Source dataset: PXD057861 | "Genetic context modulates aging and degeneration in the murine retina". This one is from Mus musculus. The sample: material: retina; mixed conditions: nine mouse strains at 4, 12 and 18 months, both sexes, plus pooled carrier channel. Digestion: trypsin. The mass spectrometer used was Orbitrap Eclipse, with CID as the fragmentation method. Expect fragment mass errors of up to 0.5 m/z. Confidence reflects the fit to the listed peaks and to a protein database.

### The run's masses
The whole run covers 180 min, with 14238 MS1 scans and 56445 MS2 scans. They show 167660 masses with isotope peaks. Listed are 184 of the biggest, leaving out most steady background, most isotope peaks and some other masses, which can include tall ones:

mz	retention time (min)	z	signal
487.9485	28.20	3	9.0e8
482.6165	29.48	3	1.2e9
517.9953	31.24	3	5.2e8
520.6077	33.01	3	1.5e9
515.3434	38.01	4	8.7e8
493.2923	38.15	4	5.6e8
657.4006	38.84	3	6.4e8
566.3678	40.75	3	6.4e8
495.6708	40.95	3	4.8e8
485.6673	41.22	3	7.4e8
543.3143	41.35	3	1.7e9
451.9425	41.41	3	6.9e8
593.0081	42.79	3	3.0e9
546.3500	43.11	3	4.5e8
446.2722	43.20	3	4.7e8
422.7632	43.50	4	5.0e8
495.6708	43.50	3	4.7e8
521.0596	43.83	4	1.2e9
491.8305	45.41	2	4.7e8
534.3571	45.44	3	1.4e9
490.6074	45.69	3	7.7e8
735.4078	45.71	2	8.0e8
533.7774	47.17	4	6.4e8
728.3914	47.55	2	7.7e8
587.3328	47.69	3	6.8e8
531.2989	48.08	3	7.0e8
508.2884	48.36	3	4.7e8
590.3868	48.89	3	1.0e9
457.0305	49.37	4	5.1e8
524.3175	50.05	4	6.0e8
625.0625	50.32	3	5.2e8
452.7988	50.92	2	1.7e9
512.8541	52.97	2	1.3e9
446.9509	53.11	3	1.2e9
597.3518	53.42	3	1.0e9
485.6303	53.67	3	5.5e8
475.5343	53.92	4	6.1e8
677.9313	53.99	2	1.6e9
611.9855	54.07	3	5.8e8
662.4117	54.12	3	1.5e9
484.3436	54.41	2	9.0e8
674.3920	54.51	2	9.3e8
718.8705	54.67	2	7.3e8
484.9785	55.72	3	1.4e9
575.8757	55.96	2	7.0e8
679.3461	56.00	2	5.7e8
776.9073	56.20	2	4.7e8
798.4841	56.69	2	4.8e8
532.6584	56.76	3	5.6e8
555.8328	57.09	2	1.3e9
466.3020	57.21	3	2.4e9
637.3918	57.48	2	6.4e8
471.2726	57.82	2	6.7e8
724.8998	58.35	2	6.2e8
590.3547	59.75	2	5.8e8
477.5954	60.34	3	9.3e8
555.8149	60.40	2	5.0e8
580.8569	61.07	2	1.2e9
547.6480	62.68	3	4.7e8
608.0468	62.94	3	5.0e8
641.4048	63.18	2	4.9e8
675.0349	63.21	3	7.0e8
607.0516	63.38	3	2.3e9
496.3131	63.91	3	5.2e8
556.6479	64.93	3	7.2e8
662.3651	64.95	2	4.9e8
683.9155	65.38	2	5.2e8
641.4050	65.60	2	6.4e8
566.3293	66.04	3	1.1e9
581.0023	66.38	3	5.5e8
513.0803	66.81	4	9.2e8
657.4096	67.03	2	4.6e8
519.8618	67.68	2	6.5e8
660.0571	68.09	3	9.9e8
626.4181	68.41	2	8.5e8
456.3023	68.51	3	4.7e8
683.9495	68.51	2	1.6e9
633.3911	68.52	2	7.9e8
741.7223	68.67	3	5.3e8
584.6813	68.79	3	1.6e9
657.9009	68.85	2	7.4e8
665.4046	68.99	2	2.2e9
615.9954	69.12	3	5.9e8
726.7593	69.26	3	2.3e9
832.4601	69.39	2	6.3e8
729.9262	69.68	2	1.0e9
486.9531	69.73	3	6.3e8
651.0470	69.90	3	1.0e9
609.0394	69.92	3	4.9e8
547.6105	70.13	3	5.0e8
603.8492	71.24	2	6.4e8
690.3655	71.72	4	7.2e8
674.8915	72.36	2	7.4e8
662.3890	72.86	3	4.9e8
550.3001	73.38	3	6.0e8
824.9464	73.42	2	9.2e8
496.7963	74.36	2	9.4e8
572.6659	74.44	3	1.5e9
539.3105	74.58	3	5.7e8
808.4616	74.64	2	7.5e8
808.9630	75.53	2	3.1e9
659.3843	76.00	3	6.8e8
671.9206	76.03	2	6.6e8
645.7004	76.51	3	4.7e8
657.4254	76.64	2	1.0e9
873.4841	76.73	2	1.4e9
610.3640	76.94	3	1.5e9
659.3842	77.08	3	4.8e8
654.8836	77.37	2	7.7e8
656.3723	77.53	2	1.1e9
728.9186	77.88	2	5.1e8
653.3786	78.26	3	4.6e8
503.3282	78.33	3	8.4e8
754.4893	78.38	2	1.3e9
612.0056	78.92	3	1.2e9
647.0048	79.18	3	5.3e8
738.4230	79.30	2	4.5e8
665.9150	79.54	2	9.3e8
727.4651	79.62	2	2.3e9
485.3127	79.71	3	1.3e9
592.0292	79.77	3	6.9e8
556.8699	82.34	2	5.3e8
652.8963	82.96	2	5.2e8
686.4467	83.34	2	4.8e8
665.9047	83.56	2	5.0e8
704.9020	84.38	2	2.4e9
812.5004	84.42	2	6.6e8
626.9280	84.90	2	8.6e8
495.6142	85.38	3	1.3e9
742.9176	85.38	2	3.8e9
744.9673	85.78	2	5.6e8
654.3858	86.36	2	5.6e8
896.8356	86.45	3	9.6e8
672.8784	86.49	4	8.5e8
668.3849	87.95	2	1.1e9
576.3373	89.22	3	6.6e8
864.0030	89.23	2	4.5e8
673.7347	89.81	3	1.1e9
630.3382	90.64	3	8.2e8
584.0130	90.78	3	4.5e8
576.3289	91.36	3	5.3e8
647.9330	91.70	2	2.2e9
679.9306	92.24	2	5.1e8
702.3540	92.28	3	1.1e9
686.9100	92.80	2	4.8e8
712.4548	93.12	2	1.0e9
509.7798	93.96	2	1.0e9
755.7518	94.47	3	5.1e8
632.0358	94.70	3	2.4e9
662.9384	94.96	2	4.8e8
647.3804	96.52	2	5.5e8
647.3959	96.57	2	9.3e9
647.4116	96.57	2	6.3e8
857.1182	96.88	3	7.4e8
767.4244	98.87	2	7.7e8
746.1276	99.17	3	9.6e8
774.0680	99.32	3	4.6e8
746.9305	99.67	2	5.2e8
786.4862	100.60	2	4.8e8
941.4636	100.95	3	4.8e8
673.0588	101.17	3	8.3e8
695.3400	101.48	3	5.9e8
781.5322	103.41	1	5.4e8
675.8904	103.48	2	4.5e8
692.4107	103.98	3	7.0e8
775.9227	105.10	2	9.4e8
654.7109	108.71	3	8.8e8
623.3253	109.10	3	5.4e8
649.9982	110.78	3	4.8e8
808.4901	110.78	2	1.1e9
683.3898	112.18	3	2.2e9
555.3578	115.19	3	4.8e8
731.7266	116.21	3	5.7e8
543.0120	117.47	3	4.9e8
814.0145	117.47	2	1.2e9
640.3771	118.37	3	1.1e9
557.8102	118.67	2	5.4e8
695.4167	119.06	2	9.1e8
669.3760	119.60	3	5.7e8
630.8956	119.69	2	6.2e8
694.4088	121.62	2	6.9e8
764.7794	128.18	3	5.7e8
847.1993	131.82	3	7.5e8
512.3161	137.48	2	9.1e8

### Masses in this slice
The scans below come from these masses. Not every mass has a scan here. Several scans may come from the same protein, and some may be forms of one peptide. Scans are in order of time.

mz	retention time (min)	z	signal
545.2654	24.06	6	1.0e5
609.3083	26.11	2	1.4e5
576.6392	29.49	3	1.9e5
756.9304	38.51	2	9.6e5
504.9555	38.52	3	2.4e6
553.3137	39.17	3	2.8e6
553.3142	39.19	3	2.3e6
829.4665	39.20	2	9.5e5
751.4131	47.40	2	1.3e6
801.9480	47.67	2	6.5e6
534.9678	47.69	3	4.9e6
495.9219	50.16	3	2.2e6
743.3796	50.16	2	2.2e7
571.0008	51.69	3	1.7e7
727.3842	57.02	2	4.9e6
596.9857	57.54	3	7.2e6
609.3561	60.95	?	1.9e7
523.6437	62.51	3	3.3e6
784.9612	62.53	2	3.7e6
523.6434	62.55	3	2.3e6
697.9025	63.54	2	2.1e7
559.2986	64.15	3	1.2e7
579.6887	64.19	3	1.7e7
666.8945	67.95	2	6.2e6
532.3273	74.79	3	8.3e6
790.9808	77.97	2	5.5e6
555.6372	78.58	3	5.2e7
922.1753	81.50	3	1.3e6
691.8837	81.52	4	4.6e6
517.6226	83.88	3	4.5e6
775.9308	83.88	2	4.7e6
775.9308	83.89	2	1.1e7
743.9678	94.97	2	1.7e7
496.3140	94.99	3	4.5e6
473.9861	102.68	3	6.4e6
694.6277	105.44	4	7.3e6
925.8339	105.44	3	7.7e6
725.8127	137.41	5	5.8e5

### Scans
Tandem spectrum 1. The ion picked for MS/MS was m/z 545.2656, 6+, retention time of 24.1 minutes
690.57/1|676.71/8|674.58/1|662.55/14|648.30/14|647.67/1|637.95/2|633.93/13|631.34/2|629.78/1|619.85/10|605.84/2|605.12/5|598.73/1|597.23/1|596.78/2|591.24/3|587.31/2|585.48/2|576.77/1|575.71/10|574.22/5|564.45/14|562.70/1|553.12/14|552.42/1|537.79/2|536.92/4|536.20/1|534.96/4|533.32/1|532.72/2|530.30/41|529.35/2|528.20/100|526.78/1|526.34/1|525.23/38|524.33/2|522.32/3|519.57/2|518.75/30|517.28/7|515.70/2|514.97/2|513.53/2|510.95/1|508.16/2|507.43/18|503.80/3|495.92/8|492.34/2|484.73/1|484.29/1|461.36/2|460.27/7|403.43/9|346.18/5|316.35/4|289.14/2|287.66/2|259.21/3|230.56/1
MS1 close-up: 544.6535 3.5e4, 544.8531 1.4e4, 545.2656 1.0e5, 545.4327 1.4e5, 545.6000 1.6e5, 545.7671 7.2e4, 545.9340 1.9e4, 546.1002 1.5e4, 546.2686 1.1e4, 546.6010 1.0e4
Candidates:
  (+304.21)-AHTPTPGIYMGRPTHSGGGGGGGGGGGGGGGGGGGR - 90%
Protein: Transformer-2 protein homolog alpha (Tra2a, Q6PFR5)
Matched peaks: 289.14 = y3, 346.18 = y4, 403.43 = y5, 460.27 = y6, 517.28 = y7, 259.21 = y7 2+, 574.22 = y8, 287.66 = y8 2+, 461.36 = y6 13C

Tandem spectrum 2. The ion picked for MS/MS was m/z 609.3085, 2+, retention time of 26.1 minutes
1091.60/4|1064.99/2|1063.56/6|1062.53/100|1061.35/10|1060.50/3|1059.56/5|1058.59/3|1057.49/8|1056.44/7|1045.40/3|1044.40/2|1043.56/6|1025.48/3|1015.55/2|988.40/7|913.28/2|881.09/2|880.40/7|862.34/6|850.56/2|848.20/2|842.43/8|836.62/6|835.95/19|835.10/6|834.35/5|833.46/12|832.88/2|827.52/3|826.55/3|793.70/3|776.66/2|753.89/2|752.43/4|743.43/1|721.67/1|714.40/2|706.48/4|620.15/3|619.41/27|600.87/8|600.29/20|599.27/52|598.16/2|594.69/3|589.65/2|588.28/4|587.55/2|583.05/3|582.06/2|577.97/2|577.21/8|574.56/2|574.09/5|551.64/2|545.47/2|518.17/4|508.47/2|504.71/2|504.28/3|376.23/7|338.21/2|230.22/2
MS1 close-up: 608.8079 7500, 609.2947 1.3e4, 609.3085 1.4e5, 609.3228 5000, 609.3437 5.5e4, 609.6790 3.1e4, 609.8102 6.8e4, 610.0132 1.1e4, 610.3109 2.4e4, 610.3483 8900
Candidates:
  (+304.21)-AQDSSSYR - 99%
Protein: LIM and SH3 domain protein 1 (Lasp1, Q61792)
Matched peaks: 338.21 = y2, 599.27 = y5, 842.43 = y7, 376.23 = b1, 504.28 = b2, 619.41 = b3, 706.48 = b4, 880.40 = b6, 1043.56 = b7, 862.34 = b6-H2O, 1025.48 = b7-H2O, 1015.55 = a7, 1044.40 = b7 13C

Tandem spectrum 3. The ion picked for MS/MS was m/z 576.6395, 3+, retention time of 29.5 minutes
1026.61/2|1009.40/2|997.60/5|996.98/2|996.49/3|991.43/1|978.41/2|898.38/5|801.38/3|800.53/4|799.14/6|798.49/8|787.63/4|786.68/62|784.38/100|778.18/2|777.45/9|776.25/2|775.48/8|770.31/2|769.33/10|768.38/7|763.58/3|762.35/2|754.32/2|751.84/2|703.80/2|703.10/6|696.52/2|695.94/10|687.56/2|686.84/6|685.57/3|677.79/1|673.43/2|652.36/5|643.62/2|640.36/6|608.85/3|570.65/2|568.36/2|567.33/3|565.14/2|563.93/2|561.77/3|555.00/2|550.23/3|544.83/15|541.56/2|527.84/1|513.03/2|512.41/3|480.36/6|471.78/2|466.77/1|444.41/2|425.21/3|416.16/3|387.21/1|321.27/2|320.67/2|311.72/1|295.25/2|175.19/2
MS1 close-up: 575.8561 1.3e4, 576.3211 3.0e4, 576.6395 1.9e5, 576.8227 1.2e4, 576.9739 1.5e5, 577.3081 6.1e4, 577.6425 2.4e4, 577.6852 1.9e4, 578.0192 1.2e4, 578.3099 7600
Candidates:
  (+304.21)-RQLQEEQSSYR - 99%
Protein: Rootletin (Crocc, Q8CJ40)
Matched peaks: 425.21 = y3, 512.41 = y4, 640.36 = y5, 769.33 = y6, 898.38 = y7, 295.25 = b2 2+, 480.36 = b5 2+, 544.83 = b6 2+, 608.85 = b7 2+, 652.36 = b8 2+, 695.94 = b9 2+, 777.45 = b10 2+, 770.31 = y6 13C

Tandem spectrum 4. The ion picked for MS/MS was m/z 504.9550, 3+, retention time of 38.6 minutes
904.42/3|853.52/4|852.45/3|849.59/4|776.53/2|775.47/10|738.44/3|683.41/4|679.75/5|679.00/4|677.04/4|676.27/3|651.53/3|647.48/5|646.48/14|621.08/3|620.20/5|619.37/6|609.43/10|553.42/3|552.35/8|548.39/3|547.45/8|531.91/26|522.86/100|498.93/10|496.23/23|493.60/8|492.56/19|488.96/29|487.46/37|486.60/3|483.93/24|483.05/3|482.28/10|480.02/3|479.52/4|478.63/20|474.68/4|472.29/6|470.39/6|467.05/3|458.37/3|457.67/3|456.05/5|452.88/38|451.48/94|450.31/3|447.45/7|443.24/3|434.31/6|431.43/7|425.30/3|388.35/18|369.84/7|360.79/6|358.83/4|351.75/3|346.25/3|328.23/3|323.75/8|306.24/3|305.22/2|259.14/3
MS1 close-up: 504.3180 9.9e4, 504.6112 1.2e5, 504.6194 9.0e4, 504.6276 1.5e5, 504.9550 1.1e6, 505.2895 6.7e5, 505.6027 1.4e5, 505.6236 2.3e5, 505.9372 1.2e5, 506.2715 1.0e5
Candidates:
  (+304.21)-NQVEESAK(+304.21) - 99%
Protein: Sarcolemmal membrane-associated protein (Slmap, Q3URD3)
Matched peaks: 451.48 = y1, 609.43 = y3, 738.44 = y4, 369.84 = y4 2+, 483.93 = y6 2+, 547.45 = b2, 646.48 = b3, 323.75 = b3 2+, 775.47 = b4, 388.35 = b4 2+, 452.88 = b5 2+, 496.23 = b6 2+, 531.91 = b7 2+, 487.46 = b6-H2O 2+, 522.86 = b7-H2O 2+, 498.93 = precursor-H2O 3+, 548.39 = b2 13C, 647.48 = b3 13C, 776.53 = b4 13C

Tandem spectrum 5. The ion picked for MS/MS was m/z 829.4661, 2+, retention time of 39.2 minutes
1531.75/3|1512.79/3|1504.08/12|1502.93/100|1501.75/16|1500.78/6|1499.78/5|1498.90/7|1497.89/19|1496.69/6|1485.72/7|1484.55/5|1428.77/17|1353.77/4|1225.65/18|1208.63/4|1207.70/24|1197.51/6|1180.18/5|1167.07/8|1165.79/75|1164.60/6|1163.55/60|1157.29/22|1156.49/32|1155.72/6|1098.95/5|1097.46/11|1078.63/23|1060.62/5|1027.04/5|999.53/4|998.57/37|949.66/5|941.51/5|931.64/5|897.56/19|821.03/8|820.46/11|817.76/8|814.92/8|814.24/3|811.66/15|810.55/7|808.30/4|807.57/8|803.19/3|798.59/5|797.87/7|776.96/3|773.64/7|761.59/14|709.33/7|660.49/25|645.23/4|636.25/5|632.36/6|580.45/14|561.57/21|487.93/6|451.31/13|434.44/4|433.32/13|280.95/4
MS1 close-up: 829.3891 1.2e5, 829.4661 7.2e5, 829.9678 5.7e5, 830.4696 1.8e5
Candidates:
  (+304.21)-QQVTSTEEK(+304.21) - 99%
Protein: Rootletin (Crocc, Q8CJ40)
Matched peaks: 451.31 = y1, 580.45 = y2, 709.33 = y3, 810.55 = y4, 897.56 = y5, 998.57 = y6, 1097.46 = y7, 1225.65 = y8, 433.32 = b1, 561.57 = b2, 660.49 = b3, 761.59 = b4, 949.66 = b6, 1078.63 = b7, 1207.70 = b8, 931.64 = b6-H2O, 1060.62 = b7-H2O, 820.46 = precursor-H2O 2+, 999.53 = y6 13C

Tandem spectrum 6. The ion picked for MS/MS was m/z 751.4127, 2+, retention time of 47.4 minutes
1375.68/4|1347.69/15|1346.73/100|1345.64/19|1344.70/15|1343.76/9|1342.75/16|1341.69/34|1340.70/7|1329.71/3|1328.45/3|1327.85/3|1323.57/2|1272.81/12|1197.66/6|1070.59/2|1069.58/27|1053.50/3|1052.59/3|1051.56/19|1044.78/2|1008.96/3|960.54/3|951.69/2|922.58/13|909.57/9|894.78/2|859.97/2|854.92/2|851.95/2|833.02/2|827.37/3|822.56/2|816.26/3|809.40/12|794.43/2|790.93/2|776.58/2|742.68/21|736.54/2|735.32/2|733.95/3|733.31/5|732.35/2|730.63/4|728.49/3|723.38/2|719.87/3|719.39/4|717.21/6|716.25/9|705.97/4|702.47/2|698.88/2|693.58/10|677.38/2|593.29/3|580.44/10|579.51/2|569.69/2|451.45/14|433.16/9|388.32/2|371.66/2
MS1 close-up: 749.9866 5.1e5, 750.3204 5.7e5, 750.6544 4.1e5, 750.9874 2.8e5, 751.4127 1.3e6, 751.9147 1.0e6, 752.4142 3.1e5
Candidates:
  (+304.21)-QC(+57.02)SELEK(+304.21) - 99%
Protein: Rootletin (Crocc, Q8CJ40)
Matched peaks: 451.45 = y1, 580.44 = y2, 693.58 = y3, 822.56 = y4, 909.57 = y5, 1069.58 = y6, 433.16 = b1, 593.29 = b2, 809.40 = b4, 922.58 = b5, 1051.56 = b6, 742.68 = precursor-H2O 2+, 1070.59 = y6 13C

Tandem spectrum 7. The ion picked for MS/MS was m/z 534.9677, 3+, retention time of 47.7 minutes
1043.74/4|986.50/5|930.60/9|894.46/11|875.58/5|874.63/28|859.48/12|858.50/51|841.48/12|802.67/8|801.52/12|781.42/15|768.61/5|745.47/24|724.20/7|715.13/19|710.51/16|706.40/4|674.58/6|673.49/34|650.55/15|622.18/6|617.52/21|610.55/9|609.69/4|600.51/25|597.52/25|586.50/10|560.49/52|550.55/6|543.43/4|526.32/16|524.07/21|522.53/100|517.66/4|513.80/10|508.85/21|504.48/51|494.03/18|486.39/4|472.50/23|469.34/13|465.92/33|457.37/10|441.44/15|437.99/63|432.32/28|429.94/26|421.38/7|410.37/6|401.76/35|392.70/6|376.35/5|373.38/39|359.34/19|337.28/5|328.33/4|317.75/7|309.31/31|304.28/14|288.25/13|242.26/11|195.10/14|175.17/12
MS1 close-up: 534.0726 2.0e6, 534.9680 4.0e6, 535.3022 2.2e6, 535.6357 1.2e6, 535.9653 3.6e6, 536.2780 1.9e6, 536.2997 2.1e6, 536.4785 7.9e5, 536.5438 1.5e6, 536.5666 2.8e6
Candidates:
  (+304.21)-AQLQGQLQQER - 99%
Protein: Rootletin (Crocc, Q8CJ40)
Matched peaks: 175.17 = y1, 304.28 = y2, 432.32 = y3, 560.49 = y4, 673.49 = y5, 337.28 = y5 2+, 801.52 = y6, 858.50 = y7, 429.94 = y7 2+, 986.50 = y8, 494.03 = y8 2+, 550.55 = y9 2+, 376.35 = b1, 504.48 = b2, 617.52 = b3, 309.31 = b3 2+, 745.47 = b4, 373.38 = b4 2+, 930.60 = b6, 465.92 = b6 2+, 1043.74 = b7, 522.53 = b7 2+, 586.50 = b8 2+, 650.55 = b9 2+, 715.13 = b10 2+, 543.43 = y4-NH3, 328.33 = y5-H2O 2+, 486.39 = b2-H2O, 600.51 = b3-NH3, 674.58 = y5 13C, 859.48 = y7 13C

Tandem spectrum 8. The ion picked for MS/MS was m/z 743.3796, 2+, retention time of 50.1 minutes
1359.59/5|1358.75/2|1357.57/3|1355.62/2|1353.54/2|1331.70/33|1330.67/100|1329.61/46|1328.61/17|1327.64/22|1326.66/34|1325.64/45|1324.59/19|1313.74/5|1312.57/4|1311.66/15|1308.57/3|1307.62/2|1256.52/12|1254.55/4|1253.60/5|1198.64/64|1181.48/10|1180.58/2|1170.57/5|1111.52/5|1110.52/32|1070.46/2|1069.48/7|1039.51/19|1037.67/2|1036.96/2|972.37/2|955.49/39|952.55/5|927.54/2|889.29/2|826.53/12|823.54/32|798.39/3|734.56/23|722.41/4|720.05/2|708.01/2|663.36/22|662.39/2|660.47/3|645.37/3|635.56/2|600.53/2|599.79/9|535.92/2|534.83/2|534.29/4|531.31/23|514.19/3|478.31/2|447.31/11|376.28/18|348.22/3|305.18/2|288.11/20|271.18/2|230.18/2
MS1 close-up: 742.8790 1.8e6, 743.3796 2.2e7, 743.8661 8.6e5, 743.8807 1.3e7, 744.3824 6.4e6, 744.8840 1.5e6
Candidates:
  (+304.21)-AASEYENEIR - 99%
Protein: Sarcolemmal membrane-associated protein (Slmap, Q3URD3)
Matched peaks: 288.11 = y2, 531.31 = y4, 660.47 = y5, 823.54 = y6, 952.55 = y7, 1039.51 = y8, 1110.52 = y9, 376.28 = b1, 447.31 = b2, 534.29 = b3, 663.36 = b4, 826.53 = b5, 955.49 = b6, 1069.48 = b7, 1198.64 = b8, 1311.66 = b9, 271.18 = y2-NH3, 514.19 = y4-NH3, 645.37 = b4-H2O, 1180.58 = b8-H2O, 1181.48 = b8-NH3, 348.22 = a1, 798.39 = a5, 927.54 = a6, 1170.57 = a8, 734.56 = precursor-H2O 2+, 1070.46 = b7 13C, 1111.52 = y9 13C, 1312.57 = b9 13C

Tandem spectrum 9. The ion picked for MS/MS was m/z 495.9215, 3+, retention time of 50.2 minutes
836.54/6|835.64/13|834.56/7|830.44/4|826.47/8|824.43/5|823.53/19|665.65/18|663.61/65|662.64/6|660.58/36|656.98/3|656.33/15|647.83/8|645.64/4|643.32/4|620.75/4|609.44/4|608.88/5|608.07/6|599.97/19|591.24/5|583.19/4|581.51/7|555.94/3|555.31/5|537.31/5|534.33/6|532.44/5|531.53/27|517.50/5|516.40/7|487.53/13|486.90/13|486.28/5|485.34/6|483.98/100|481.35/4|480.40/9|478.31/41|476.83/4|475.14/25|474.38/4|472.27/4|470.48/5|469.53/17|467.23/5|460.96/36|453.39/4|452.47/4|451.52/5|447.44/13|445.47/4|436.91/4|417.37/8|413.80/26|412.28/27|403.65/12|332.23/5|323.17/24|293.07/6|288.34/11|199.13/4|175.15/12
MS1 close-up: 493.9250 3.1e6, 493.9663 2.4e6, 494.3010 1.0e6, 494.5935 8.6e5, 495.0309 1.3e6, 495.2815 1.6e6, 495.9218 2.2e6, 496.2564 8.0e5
Same neutral mass as scan 8, in a different charge state and at about the same time. Shared peaks include that scan's b2, b3, b4, b5, y2, y4, y5 and y6.
Candidates:
  (+304.21)-AASEYENEIR - 99%
Protein: Sarcolemmal membrane-associated protein (Slmap, Q3URD3)
Matched peaks: 175.15 = y1, 288.34 = y2, 417.37 = y3, 531.53 = y4, 660.58 = y5, 823.53 = y6, 412.28 = y6 2+, 476.83 = y7 2+, 555.94 = y9 2+, 447.44 = b2, 534.33 = b3, 663.61 = b4, 826.47 = b5, 413.80 = b5 2+, 478.31 = b6 2+, 599.97 = b8 2+, 656.33 = b9 2+, 516.40 = b3-H2O, 469.53 = b6-H2O 2+, 532.44 = y4 13C, 824.43 = y6 13C

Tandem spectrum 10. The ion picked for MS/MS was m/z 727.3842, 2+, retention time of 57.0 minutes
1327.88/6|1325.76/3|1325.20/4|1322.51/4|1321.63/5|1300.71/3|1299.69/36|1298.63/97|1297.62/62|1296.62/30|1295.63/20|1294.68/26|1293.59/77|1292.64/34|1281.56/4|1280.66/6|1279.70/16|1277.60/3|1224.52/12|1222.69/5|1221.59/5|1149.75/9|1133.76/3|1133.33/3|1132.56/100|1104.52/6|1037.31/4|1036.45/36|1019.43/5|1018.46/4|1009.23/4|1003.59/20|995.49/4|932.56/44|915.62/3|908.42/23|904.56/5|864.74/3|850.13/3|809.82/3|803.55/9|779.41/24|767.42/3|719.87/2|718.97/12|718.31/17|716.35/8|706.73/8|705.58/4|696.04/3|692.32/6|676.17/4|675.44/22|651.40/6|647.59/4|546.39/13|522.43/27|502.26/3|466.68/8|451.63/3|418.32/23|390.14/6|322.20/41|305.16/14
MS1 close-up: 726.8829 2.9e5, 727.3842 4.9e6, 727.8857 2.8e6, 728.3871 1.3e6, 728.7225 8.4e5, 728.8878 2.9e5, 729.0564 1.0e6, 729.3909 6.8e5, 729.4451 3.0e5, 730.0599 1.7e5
Candidates:
  (+304.21)-LQEQEAEFR - 99%
Protein: Rootletin (Crocc, Q8CJ40)
Matched peaks: 322.20 = y2, 522.43 = y4, 651.40 = y5, 779.41 = y6, 908.42 = y7, 1036.45 = y8, 418.32 = b1, 546.39 = b2, 675.44 = b3, 803.55 = b4, 932.56 = b5, 1003.59 = b6, 1132.56 = b7, 1279.70 = b8, 305.16 = y2-NH3, 1018.46 = y8-H2O, 1019.43 = y8-NH3, 915.62 = b5-NH3, 647.59 = a3, 904.56 = a5, 718.31 = precursor-H2O 2+, 1037.31 = y8 13C, 1280.66 = b8 13C

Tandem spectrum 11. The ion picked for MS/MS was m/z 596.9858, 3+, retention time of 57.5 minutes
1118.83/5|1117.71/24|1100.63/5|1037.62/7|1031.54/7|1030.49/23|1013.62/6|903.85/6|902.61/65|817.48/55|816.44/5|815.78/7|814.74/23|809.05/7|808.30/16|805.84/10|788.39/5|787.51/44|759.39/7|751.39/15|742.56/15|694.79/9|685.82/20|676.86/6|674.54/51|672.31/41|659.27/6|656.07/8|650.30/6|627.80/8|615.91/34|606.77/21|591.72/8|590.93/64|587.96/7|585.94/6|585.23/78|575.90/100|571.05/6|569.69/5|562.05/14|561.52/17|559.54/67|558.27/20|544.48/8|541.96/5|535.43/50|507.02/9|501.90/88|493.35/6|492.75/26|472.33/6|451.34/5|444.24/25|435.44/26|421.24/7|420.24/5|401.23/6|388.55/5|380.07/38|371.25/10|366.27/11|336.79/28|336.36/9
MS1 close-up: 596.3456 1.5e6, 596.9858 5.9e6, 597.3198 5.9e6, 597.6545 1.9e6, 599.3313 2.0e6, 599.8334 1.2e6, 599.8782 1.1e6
Candidates:
  (+304.21)-TEHSQDLDSALLR - 99%
Protein: Rootletin (Crocc, Q8CJ40)
Matched peaks: 472.33 = y4, 674.54 = y6, 787.51 = y7, 902.61 = y8, 1030.49 = y9, 1117.71 = y10, 535.43 = b2, 672.31 = b3, 336.79 = b3 2+, 759.39 = b4, 444.24 = b5 2+, 501.90 = b6 2+, 558.27 = b7 2+, 615.91 = b8 2+, 694.79 = b10 2+, 751.39 = b11 2+, 808.30 = b12 2+, 507.02 = y9-H2O 2+, 492.75 = b6-H2O 2+, 559.54 = y5 or y10 2+, 788.39 = y7 13C, 1031.54 = y9 13C, 1118.83 = y10 13C

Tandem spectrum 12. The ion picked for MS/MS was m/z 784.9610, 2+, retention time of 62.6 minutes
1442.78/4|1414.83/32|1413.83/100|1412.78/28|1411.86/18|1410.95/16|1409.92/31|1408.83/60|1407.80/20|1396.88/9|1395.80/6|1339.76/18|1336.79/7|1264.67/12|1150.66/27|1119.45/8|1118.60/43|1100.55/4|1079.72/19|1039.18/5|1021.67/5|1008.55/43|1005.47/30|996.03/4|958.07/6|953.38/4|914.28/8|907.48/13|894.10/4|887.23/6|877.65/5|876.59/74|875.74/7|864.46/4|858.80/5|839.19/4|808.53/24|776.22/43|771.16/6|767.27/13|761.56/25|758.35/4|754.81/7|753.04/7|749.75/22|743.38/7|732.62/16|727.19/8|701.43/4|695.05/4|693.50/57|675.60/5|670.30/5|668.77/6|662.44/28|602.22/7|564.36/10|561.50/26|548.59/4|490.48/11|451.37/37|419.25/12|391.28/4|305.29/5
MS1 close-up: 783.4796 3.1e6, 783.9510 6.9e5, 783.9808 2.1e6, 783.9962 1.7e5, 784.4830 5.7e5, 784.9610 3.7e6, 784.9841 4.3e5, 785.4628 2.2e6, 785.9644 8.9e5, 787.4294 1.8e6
Candidates:
  (+304.21)-NAATVDELK(+304.21) - 99%
Protein: SH3-containing GRB2-like protein 3-interacting protein 1 (Sgip1, Q8VD37)
Matched peaks: 451.37 = y1, 564.36 = y2, 693.50 = y3, 808.53 = y4, 907.48 = y5, 1008.55 = y6, 1079.72 = y7, 1150.66 = y8, 419.25 = b1, 490.48 = b2, 561.50 = b3, 662.44 = b4, 761.56 = b5, 876.59 = b6, 1005.47 = b7, 1118.60 = b8, 675.60 = y3-H2O, 743.38 = b5-H2O, 1100.55 = b8-H2O, 391.28 = a1, 776.22 = precursor-H2O 2+, 877.65 = b6 13C, 1119.45 = b8 13C

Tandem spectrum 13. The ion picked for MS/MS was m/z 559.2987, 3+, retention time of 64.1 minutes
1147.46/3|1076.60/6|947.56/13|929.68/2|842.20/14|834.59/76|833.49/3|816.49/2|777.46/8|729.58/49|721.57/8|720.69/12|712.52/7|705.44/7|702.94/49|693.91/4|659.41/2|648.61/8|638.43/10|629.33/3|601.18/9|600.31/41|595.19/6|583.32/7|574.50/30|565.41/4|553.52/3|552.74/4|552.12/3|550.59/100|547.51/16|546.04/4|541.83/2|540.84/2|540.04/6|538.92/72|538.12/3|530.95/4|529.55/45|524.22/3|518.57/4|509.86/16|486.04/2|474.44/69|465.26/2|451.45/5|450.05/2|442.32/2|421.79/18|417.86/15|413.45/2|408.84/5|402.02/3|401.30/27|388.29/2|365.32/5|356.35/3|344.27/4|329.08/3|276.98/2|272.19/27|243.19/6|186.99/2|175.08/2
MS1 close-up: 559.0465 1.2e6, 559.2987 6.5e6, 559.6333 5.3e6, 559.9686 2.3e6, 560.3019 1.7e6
Candidates:
  (+304.21)-LETGELEAQEPR - 99%
Protein: Rootletin (Crocc, Q8CJ40)
Matched peaks: 175.08 = y1, 272.19 = y2, 401.30 = y3, 529.55 = y4, 600.31 = y5, 729.58 = y6, 365.32 = y6 2+, 842.20 = y7, 421.79 = y7 2+, 547.51 = b2, 648.61 = b3, 705.44 = b4, 834.59 = b5, 417.86 = b5 2+, 947.56 = b6, 474.44 = b6 2+, 1076.60 = b7, 538.92 = b7 2+, 574.50 = b8 2+, 638.43 = b9 2+, 702.94 = b10 2+, 583.32 = y5-NH3, 816.49 = b5-H2O, 601.18 = y5 13C

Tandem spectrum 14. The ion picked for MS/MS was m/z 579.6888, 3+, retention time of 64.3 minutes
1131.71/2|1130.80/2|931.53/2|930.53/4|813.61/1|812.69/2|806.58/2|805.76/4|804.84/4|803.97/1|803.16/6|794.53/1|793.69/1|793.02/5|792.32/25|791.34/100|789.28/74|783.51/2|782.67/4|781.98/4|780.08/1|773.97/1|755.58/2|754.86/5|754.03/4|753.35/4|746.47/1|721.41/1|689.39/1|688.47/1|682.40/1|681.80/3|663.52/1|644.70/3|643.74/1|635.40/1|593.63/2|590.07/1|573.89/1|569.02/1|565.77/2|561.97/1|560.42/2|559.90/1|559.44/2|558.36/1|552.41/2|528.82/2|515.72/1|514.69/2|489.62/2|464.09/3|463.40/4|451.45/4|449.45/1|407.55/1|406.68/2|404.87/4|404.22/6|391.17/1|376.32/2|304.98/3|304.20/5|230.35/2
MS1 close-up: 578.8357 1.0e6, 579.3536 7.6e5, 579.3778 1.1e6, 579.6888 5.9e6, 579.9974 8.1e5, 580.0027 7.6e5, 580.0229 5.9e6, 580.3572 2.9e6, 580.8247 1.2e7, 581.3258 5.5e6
Candidates:
  (+304.21)-ALAQLEAEK(+304.21)R - 95%
Protein: Rootletin (Crocc, Q8CJ40)
Matched peaks: 304.20 = y2 2+, 404.22 = y4 2+, 930.53 = b6, 1130.80 = b8, 565.77 = b8 2+, 781.98 = b9 2+, 931.53 = b6 13C, 1131.71 = b8 13C

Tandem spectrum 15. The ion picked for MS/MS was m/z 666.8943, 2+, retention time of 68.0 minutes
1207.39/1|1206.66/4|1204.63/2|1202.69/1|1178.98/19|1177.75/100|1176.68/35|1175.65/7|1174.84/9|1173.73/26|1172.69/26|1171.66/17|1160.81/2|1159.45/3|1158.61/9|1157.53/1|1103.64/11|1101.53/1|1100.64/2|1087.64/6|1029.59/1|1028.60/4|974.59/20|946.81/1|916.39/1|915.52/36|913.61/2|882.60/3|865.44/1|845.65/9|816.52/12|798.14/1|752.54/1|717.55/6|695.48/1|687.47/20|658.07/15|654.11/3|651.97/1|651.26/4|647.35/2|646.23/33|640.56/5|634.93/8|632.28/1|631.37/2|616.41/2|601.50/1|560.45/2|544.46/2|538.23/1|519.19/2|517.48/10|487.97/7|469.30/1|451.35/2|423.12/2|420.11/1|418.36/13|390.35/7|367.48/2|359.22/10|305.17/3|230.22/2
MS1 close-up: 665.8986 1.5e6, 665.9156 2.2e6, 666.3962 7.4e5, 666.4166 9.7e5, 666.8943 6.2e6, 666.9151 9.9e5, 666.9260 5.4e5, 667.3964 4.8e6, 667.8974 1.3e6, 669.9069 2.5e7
Candidates:
  (+304.21)-LVEAQELAR - 99%
Protein: Sarcolemmal membrane-associated protein (Slmap, Q3URD3)
Matched peaks: 359.22 = y3, 616.41 = y5, 687.47 = y6, 816.52 = y7, 915.52 = y8, 418.36 = b1, 517.48 = b2, 646.23 = b3, 717.55 = b4, 845.65 = b5, 974.59 = b6, 1087.64 = b7, 1158.61 = b8, 390.35 = a1, 658.07 = precursor-H2O 2+, 647.35 = b3 13C, 916.39 = y8 13C, 1159.45 = b8 13C

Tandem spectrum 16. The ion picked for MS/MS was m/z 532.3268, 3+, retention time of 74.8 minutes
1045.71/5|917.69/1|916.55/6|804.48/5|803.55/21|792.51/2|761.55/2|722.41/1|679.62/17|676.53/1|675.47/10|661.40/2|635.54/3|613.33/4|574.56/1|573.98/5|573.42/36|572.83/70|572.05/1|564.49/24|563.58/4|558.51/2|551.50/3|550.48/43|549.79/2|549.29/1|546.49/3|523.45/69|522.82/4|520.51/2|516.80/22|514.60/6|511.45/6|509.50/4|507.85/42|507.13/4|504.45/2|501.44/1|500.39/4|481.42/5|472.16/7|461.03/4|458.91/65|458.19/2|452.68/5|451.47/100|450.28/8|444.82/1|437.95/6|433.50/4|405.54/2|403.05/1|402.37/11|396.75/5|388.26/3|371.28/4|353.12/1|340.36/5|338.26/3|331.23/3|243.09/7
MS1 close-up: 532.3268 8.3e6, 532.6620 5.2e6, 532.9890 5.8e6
Candidates:
  (+304.21)-QLEQLEVK(+304.21) - 99%
Protein: Rootletin (Crocc, Q8CJ40)
Matched peaks: 451.47 = y1, 550.48 = y2, 679.62 = y3, 340.36 = y3 2+, 792.51 = y4, 396.75 = y4 2+, 461.03 = y5 2+, 546.49 = b2, 675.47 = b3, 803.55 = b4, 402.37 = b4 2+, 916.55 = b5, 458.91 = b5 2+, 1045.71 = b6, 523.45 = b6 2+, 572.83 = b7 2+, 516.80 = y6-NH3 2+ or y6-H2O 2+, 551.50 = y2 13C, 676.53 = b3 13C, 804.48 = b4 13C, 917.69 = b5 13C

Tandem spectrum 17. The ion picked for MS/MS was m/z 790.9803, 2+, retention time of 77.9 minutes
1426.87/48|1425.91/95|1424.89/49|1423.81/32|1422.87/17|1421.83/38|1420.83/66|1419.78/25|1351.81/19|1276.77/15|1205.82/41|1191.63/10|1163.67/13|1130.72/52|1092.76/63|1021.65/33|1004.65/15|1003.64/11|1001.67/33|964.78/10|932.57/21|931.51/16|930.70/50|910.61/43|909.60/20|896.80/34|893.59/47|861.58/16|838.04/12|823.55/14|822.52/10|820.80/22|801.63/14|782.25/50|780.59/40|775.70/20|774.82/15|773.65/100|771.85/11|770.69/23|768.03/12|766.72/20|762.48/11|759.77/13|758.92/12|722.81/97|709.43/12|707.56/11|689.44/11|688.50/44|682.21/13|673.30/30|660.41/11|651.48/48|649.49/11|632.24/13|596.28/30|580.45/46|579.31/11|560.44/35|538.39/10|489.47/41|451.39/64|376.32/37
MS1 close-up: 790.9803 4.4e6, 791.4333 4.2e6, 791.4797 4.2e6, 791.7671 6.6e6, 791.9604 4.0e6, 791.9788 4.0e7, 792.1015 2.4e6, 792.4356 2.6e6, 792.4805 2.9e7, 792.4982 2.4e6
Candidates:
  (+304.21)-ALAQLEAEK(+304.21) - 99%
Protein: Rootletin (Crocc, Q8CJ40)
Matched peaks: 451.39 = y1, 580.45 = y2, 651.48 = y3, 780.59 = y4, 893.59 = y5, 1021.65 = y6, 1092.76 = y7, 1205.82 = y8, 376.32 = b1, 489.47 = b2, 560.44 = b3, 688.50 = b4, 801.63 = b5, 930.70 = b6, 1001.67 = b7, 1130.72 = b8, 762.48 = y4-H2O, 1003.64 = y6-H2O, 1004.65 = y6-NH3, 782.25 = precursor-H2O 2+, 689.44 = b4 13C, 931.51 = b6 13C

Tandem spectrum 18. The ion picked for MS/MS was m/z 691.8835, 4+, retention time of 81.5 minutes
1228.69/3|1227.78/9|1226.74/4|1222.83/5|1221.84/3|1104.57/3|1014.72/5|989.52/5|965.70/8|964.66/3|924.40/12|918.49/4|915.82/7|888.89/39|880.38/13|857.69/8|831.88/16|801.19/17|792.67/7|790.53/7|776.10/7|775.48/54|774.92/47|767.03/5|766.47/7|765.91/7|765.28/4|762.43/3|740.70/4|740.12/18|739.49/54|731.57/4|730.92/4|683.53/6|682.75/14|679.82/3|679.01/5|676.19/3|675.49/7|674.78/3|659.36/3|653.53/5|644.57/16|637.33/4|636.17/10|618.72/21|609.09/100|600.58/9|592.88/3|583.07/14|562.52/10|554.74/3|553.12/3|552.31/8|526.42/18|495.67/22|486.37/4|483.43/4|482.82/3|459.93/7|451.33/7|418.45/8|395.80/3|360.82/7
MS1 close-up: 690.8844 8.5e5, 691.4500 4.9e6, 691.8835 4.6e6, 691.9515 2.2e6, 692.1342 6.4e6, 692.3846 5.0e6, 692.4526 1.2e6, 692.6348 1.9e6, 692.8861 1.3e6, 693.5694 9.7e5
Candidates:
  (+304.21)-EQLDQANLANQALSEDIRK(+304.21) - 99%
Protein: Rootletin (Crocc, Q8CJ40)
Matched peaks: 451.33 = y1, 418.45 = y4 2+, 964.66 = y5, 526.42 = y6 2+, 583.07 = y7 2+, 618.72 = y8 2+, 682.75 = y9 2+, 739.49 = y10 2+, 774.92 = y11 2+, 831.88 = y12 2+, 888.89 = y13 2+, 924.40 = y14 2+, 562.52 = b2, 675.49 = b3, 790.53 = b4, 918.49 = b5, 989.52 = b6, 609.09 = b8 2+, 644.57 = b9 2+, 801.19 = b12 2+, 857.69 = b13 2+, 965.70 = b15 2+

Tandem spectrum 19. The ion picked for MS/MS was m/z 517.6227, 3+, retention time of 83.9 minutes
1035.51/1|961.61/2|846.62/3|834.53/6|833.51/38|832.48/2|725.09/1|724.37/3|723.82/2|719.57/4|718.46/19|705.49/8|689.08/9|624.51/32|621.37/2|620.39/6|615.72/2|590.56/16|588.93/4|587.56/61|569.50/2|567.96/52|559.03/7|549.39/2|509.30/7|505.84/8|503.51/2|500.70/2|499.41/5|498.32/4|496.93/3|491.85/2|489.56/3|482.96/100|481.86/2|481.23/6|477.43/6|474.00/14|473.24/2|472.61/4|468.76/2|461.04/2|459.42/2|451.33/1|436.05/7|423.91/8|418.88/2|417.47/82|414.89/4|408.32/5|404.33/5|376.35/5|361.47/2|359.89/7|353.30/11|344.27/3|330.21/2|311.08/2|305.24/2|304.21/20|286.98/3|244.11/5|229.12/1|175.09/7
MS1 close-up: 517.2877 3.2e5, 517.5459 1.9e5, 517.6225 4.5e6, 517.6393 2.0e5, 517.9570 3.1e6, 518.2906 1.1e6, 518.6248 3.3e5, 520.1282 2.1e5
Candidates:
  (+304.21)-ATLDQMAVLER - 99%
Protein: Rootletin (Crocc, Q8CJ40)
Matched peaks: 175.09 = y1, 304.21 = y2, 587.56 = y5, 718.46 = y6, 359.89 = y6 2+, 846.62 = y7, 423.91 = y7 2+, 481.23 = y8 2+, 376.35 = b1, 477.43 = b2, 590.56 = b3, 705.49 = b4, 353.30 = b4 2+, 833.51 = b5, 482.96 = b6 2+, 567.96 = b8 2+, 624.51 = b9 2+, 689.08 = b10 2+, 498.32 = y4-H2O, 499.41 = y4-NH3, 459.42 = b2-H2O, 408.32 = b5-H2O 2+, 474.00 = b6-H2O 2+, 509.30 = b7-H2O 2+, 559.03 = b8-H2O 2+, 417.47 = b5 2+ or y3, 719.57 = y6 13C, 834.53 = b5 13C

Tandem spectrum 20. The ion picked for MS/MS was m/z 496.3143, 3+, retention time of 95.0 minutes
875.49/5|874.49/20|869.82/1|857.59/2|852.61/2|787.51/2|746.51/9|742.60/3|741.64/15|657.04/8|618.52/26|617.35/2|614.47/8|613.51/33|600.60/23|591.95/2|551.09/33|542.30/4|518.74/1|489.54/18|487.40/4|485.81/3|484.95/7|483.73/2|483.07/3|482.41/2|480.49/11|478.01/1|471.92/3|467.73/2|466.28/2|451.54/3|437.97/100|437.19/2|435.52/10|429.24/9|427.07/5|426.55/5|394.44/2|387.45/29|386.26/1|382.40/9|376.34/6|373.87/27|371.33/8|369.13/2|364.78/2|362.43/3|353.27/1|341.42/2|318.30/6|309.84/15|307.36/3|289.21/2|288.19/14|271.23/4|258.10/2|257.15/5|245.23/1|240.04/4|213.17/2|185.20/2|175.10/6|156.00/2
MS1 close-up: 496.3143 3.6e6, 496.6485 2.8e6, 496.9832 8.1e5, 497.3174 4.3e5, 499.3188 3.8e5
Candidates:
  (+304.21)-ALEQQILVLR - 99%
Protein: Rootletin (Crocc, Q8CJ40)
Matched peaks: 175.10 = y1, 288.19 = y2, 387.45 = y3, 613.51 = y5, 307.36 = y5 2+, 741.64 = y6, 371.33 = y6 2+, 435.52 = y7 2+, 376.34 = b1, 489.54 = b2, 618.52 = b3, 309.84 = b3 2+, 746.51 = b4, 373.87 = b4 2+, 874.49 = b5, 437.97 = b5 2+, 551.09 = b7 2+, 600.60 = b8 2+, 657.04 = b9 2+, 271.23 = y2-NH3, 614.47 = y5 13C, 742.60 = y6 13C, 875.49 = b5 13C

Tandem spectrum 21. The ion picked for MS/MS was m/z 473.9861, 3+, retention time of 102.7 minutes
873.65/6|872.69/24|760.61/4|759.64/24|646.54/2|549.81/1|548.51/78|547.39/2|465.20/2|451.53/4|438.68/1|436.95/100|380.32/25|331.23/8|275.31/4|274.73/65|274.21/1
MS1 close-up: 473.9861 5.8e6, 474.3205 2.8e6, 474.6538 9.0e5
Candidates:
  (+304.21)-VELLLPK(+304.21) - 80%
  another sequence or form - 20%
Protein: Mitochondrial pyruvate carrier 2 (Mpc2, Q9D023) (or a close relative), if the peptide is right
Matched peaks: 451.53 = y1, 548.51 = y2, 274.73 = y2 2+, 331.23 = y3 2+, 646.54 = b3, 759.64 = b4, 380.32 = b4 2+, 872.69 = b5, 436.95 = b5 2+, 760.61 = b4 13C, 873.65 = b5 13C

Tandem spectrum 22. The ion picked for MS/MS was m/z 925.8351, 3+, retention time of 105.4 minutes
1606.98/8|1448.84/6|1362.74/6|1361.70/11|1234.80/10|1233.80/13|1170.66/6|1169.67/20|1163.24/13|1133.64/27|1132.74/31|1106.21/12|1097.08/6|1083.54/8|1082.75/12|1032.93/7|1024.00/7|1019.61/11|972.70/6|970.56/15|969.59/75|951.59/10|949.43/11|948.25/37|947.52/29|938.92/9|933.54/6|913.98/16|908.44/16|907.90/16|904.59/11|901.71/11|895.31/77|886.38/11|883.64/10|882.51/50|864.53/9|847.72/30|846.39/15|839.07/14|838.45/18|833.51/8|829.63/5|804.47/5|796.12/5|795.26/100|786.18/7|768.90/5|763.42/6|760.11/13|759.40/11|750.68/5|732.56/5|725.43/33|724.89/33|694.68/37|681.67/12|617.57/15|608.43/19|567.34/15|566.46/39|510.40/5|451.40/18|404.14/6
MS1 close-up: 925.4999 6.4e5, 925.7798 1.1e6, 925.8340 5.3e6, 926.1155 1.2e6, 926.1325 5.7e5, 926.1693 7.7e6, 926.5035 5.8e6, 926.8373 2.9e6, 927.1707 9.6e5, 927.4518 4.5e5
Candidates:
  (+304.21)-VQSLTDALTQSSASLSSTQDK(+304.21) - 99%
Protein: Rootletin (Crocc, Q8CJ40)
Matched peaks: 451.40 = y1, 566.46 = y2, 882.51 = y5, 969.59 = y6, 1082.75 = y7, 1169.67 = y8, 732.56 = b4, 833.51 = b5, 1019.61 = b7, 510.40 = b7 2+, 1132.74 = b8, 1233.80 = b9, 617.57 = b9 2+, 1361.70 = b10, 681.67 = b10 2+, 1448.84 = b11, 724.89 = b11 2+, 1606.98 = b13, 847.72 = b14 2+, 947.52 = b16 2+, 1163.24 = b20 2+, 864.53 = y5-H2O, 951.59 = y6-H2O, 759.40 = b12-H2O 2+, 795.26 = b13-H2O 2+, 838.45 = b14-H2O 2+, 895.31 = b15-H2O 2+, 567.34 = y2 13C, 883.64 = y5 13C, 970.56 = y6 13C, 1133.64 = b8 13C, 1170.66 = y8 13C, 1234.80 = b9 13C, 1362.74 = b10 13C

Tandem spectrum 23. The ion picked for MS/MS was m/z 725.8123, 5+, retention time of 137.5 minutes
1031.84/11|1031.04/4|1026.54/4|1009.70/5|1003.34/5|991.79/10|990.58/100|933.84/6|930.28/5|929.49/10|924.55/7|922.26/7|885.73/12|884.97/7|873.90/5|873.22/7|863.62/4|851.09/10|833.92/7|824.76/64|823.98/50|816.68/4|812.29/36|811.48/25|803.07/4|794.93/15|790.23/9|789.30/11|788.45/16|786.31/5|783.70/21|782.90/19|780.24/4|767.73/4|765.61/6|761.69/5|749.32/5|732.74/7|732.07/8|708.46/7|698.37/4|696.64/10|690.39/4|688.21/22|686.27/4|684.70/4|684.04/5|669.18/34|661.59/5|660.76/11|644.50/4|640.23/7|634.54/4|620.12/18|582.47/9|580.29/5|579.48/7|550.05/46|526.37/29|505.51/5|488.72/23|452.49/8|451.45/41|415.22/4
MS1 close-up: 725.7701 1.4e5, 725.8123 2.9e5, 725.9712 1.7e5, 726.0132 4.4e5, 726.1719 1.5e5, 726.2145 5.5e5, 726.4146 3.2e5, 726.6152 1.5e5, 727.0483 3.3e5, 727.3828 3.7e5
Candidates:
  (+304.21)-K(+304.21)PLDDTLALAPLFGPPLESAFDEQK(+304.21) - 99%
Protein: SH3-containing GRB2-like protein 3-interacting protein 1 (Sgip1, Q8VD37)
Matched peaks: 451.45 = y1, 579.48 = y2, 708.46 = y3, 782.90 = y11 2+, 811.48 = y12 2+, 884.97 = y13 2+, 696.64 = b7 2+, 732.07 = b8 2+, 788.45 = b9 2+, 823.98 = b10 2+, 690.39 = y3-H2O, 929.49 = b12 2+ or b3-H2O, 452.49 = y1 13C

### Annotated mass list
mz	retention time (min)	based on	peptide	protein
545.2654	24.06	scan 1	(+304.21)-AHTPTPGIYMGRPTHSGGGGGGGGGGGGGGGGGGGR	Tra2a
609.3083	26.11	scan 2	(+304.21)-AQDSSSYR	Lasp1
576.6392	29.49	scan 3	(+304.21)-RQLQEEQSSYR	Crocc
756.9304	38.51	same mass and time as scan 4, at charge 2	(+304.21)-NQVEESAK(+304.21)	Slmap
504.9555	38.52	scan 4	(+304.21)-NQVEESAK(+304.21)	Slmap
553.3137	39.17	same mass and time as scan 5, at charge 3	(+304.21)-QQVTSTEEK(+304.21)	Crocc
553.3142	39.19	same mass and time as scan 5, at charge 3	(+304.21)-QQVTSTEEK(+304.21)	Crocc
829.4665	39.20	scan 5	(+304.21)-QQVTSTEEK(+304.21)	Crocc
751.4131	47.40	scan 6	(+304.21)-QC(+57.02)SELEK(+304.21)	Crocc
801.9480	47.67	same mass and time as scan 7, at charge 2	(+304.21)-AQLQGQLQQER	Crocc
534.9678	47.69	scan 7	(+304.21)-AQLQGQLQQER	Crocc
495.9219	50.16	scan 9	(+304.21)-AASEYENEIR	Slmap
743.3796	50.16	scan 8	(+304.21)-AASEYENEIR	Slmap
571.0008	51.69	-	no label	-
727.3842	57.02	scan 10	(+304.21)-LQEQEAEFR	Crocc
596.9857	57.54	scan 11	(+304.21)-TEHSQDLDSALLR	Crocc
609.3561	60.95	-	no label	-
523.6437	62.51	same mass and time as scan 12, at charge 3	(+304.21)-NAATVDELK(+304.21)	Sgip1
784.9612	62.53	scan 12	(+304.21)-NAATVDELK(+304.21)	Sgip1
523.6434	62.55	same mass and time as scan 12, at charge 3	(+304.21)-NAATVDELK(+304.21)	Sgip1
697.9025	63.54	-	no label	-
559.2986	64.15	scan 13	(+304.21)-LETGELEAQEPR	Crocc
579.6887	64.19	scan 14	(+304.21)-ALAQLEAEK(+304.21)R	Crocc
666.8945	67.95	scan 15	(+304.21)-LVEAQELAR	Slmap
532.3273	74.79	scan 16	(+304.21)-QLEQLEVK(+304.21)	Crocc
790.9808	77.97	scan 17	(+304.21)-ALAQLEAEK(+304.21)	Crocc
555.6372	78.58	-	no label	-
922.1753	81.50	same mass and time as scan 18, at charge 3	(+304.21)-EQLDQANLANQALSEDIRK(+304.21)	Crocc
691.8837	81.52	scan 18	(+304.21)-EQLDQANLANQALSEDIRK(+304.21)	Crocc
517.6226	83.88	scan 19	(+304.21)-ATLDQMAVLER	Crocc
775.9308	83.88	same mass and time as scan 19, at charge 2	(+304.21)-ATLDQMAVLER	Crocc
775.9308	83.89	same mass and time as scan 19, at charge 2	(+304.21)-ATLDQMAVLER	Crocc
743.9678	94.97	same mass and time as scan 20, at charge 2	(+304.21)-ALEQQILVLR	Crocc
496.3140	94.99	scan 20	(+304.21)-ALEQQILVLR	Crocc
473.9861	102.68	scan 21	(+304.21)-VELLLPK(+304.21) (uncertain)	Mpc2 (or a close relative), if the peptide is right
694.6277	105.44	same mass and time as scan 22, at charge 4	(+304.21)-VQSLTDALTQSSASLSSTQDK(+304.21)	Crocc
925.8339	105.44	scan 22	(+304.21)-VQSLTDALTQSSASLSSTQDK(+304.21)	Crocc
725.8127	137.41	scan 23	(+304.21)-K(+304.21)PLDDTLALAPLFGPPLESAFDEQK(+304.21)	Sgip1

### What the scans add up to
- Scans 3, 5, 6, 7, 10, 11, 13, 14, 16, 17, 18, 19, 20 and 22: 14 peptides of Rootletin (Crocc, Q8CJ40). These scans cover residues 126-137, 148-158, 188-194, 211-223, 243-261, 668-675, 818-827, 954-962, 1015-1025, 1353-1361, 1590-1600, 1721-1741 and 1846-1855 of its 2009 residues.
- Scans 4, 8, 9 and 15: 3 peptides of Sarcolemmal membrane-associated protein (Slmap, Q3URD3). These scans cover residues 523-531, 553-560 and 639-648 of its 845 residues.
- Scans 12 and 23: 2 peptides of SH3-containing GRB2-like protein 3-interacting protein 1 (Sgip1, Q8VD37). These scans cover residues 132-140 and 189-213 of its 806 residues.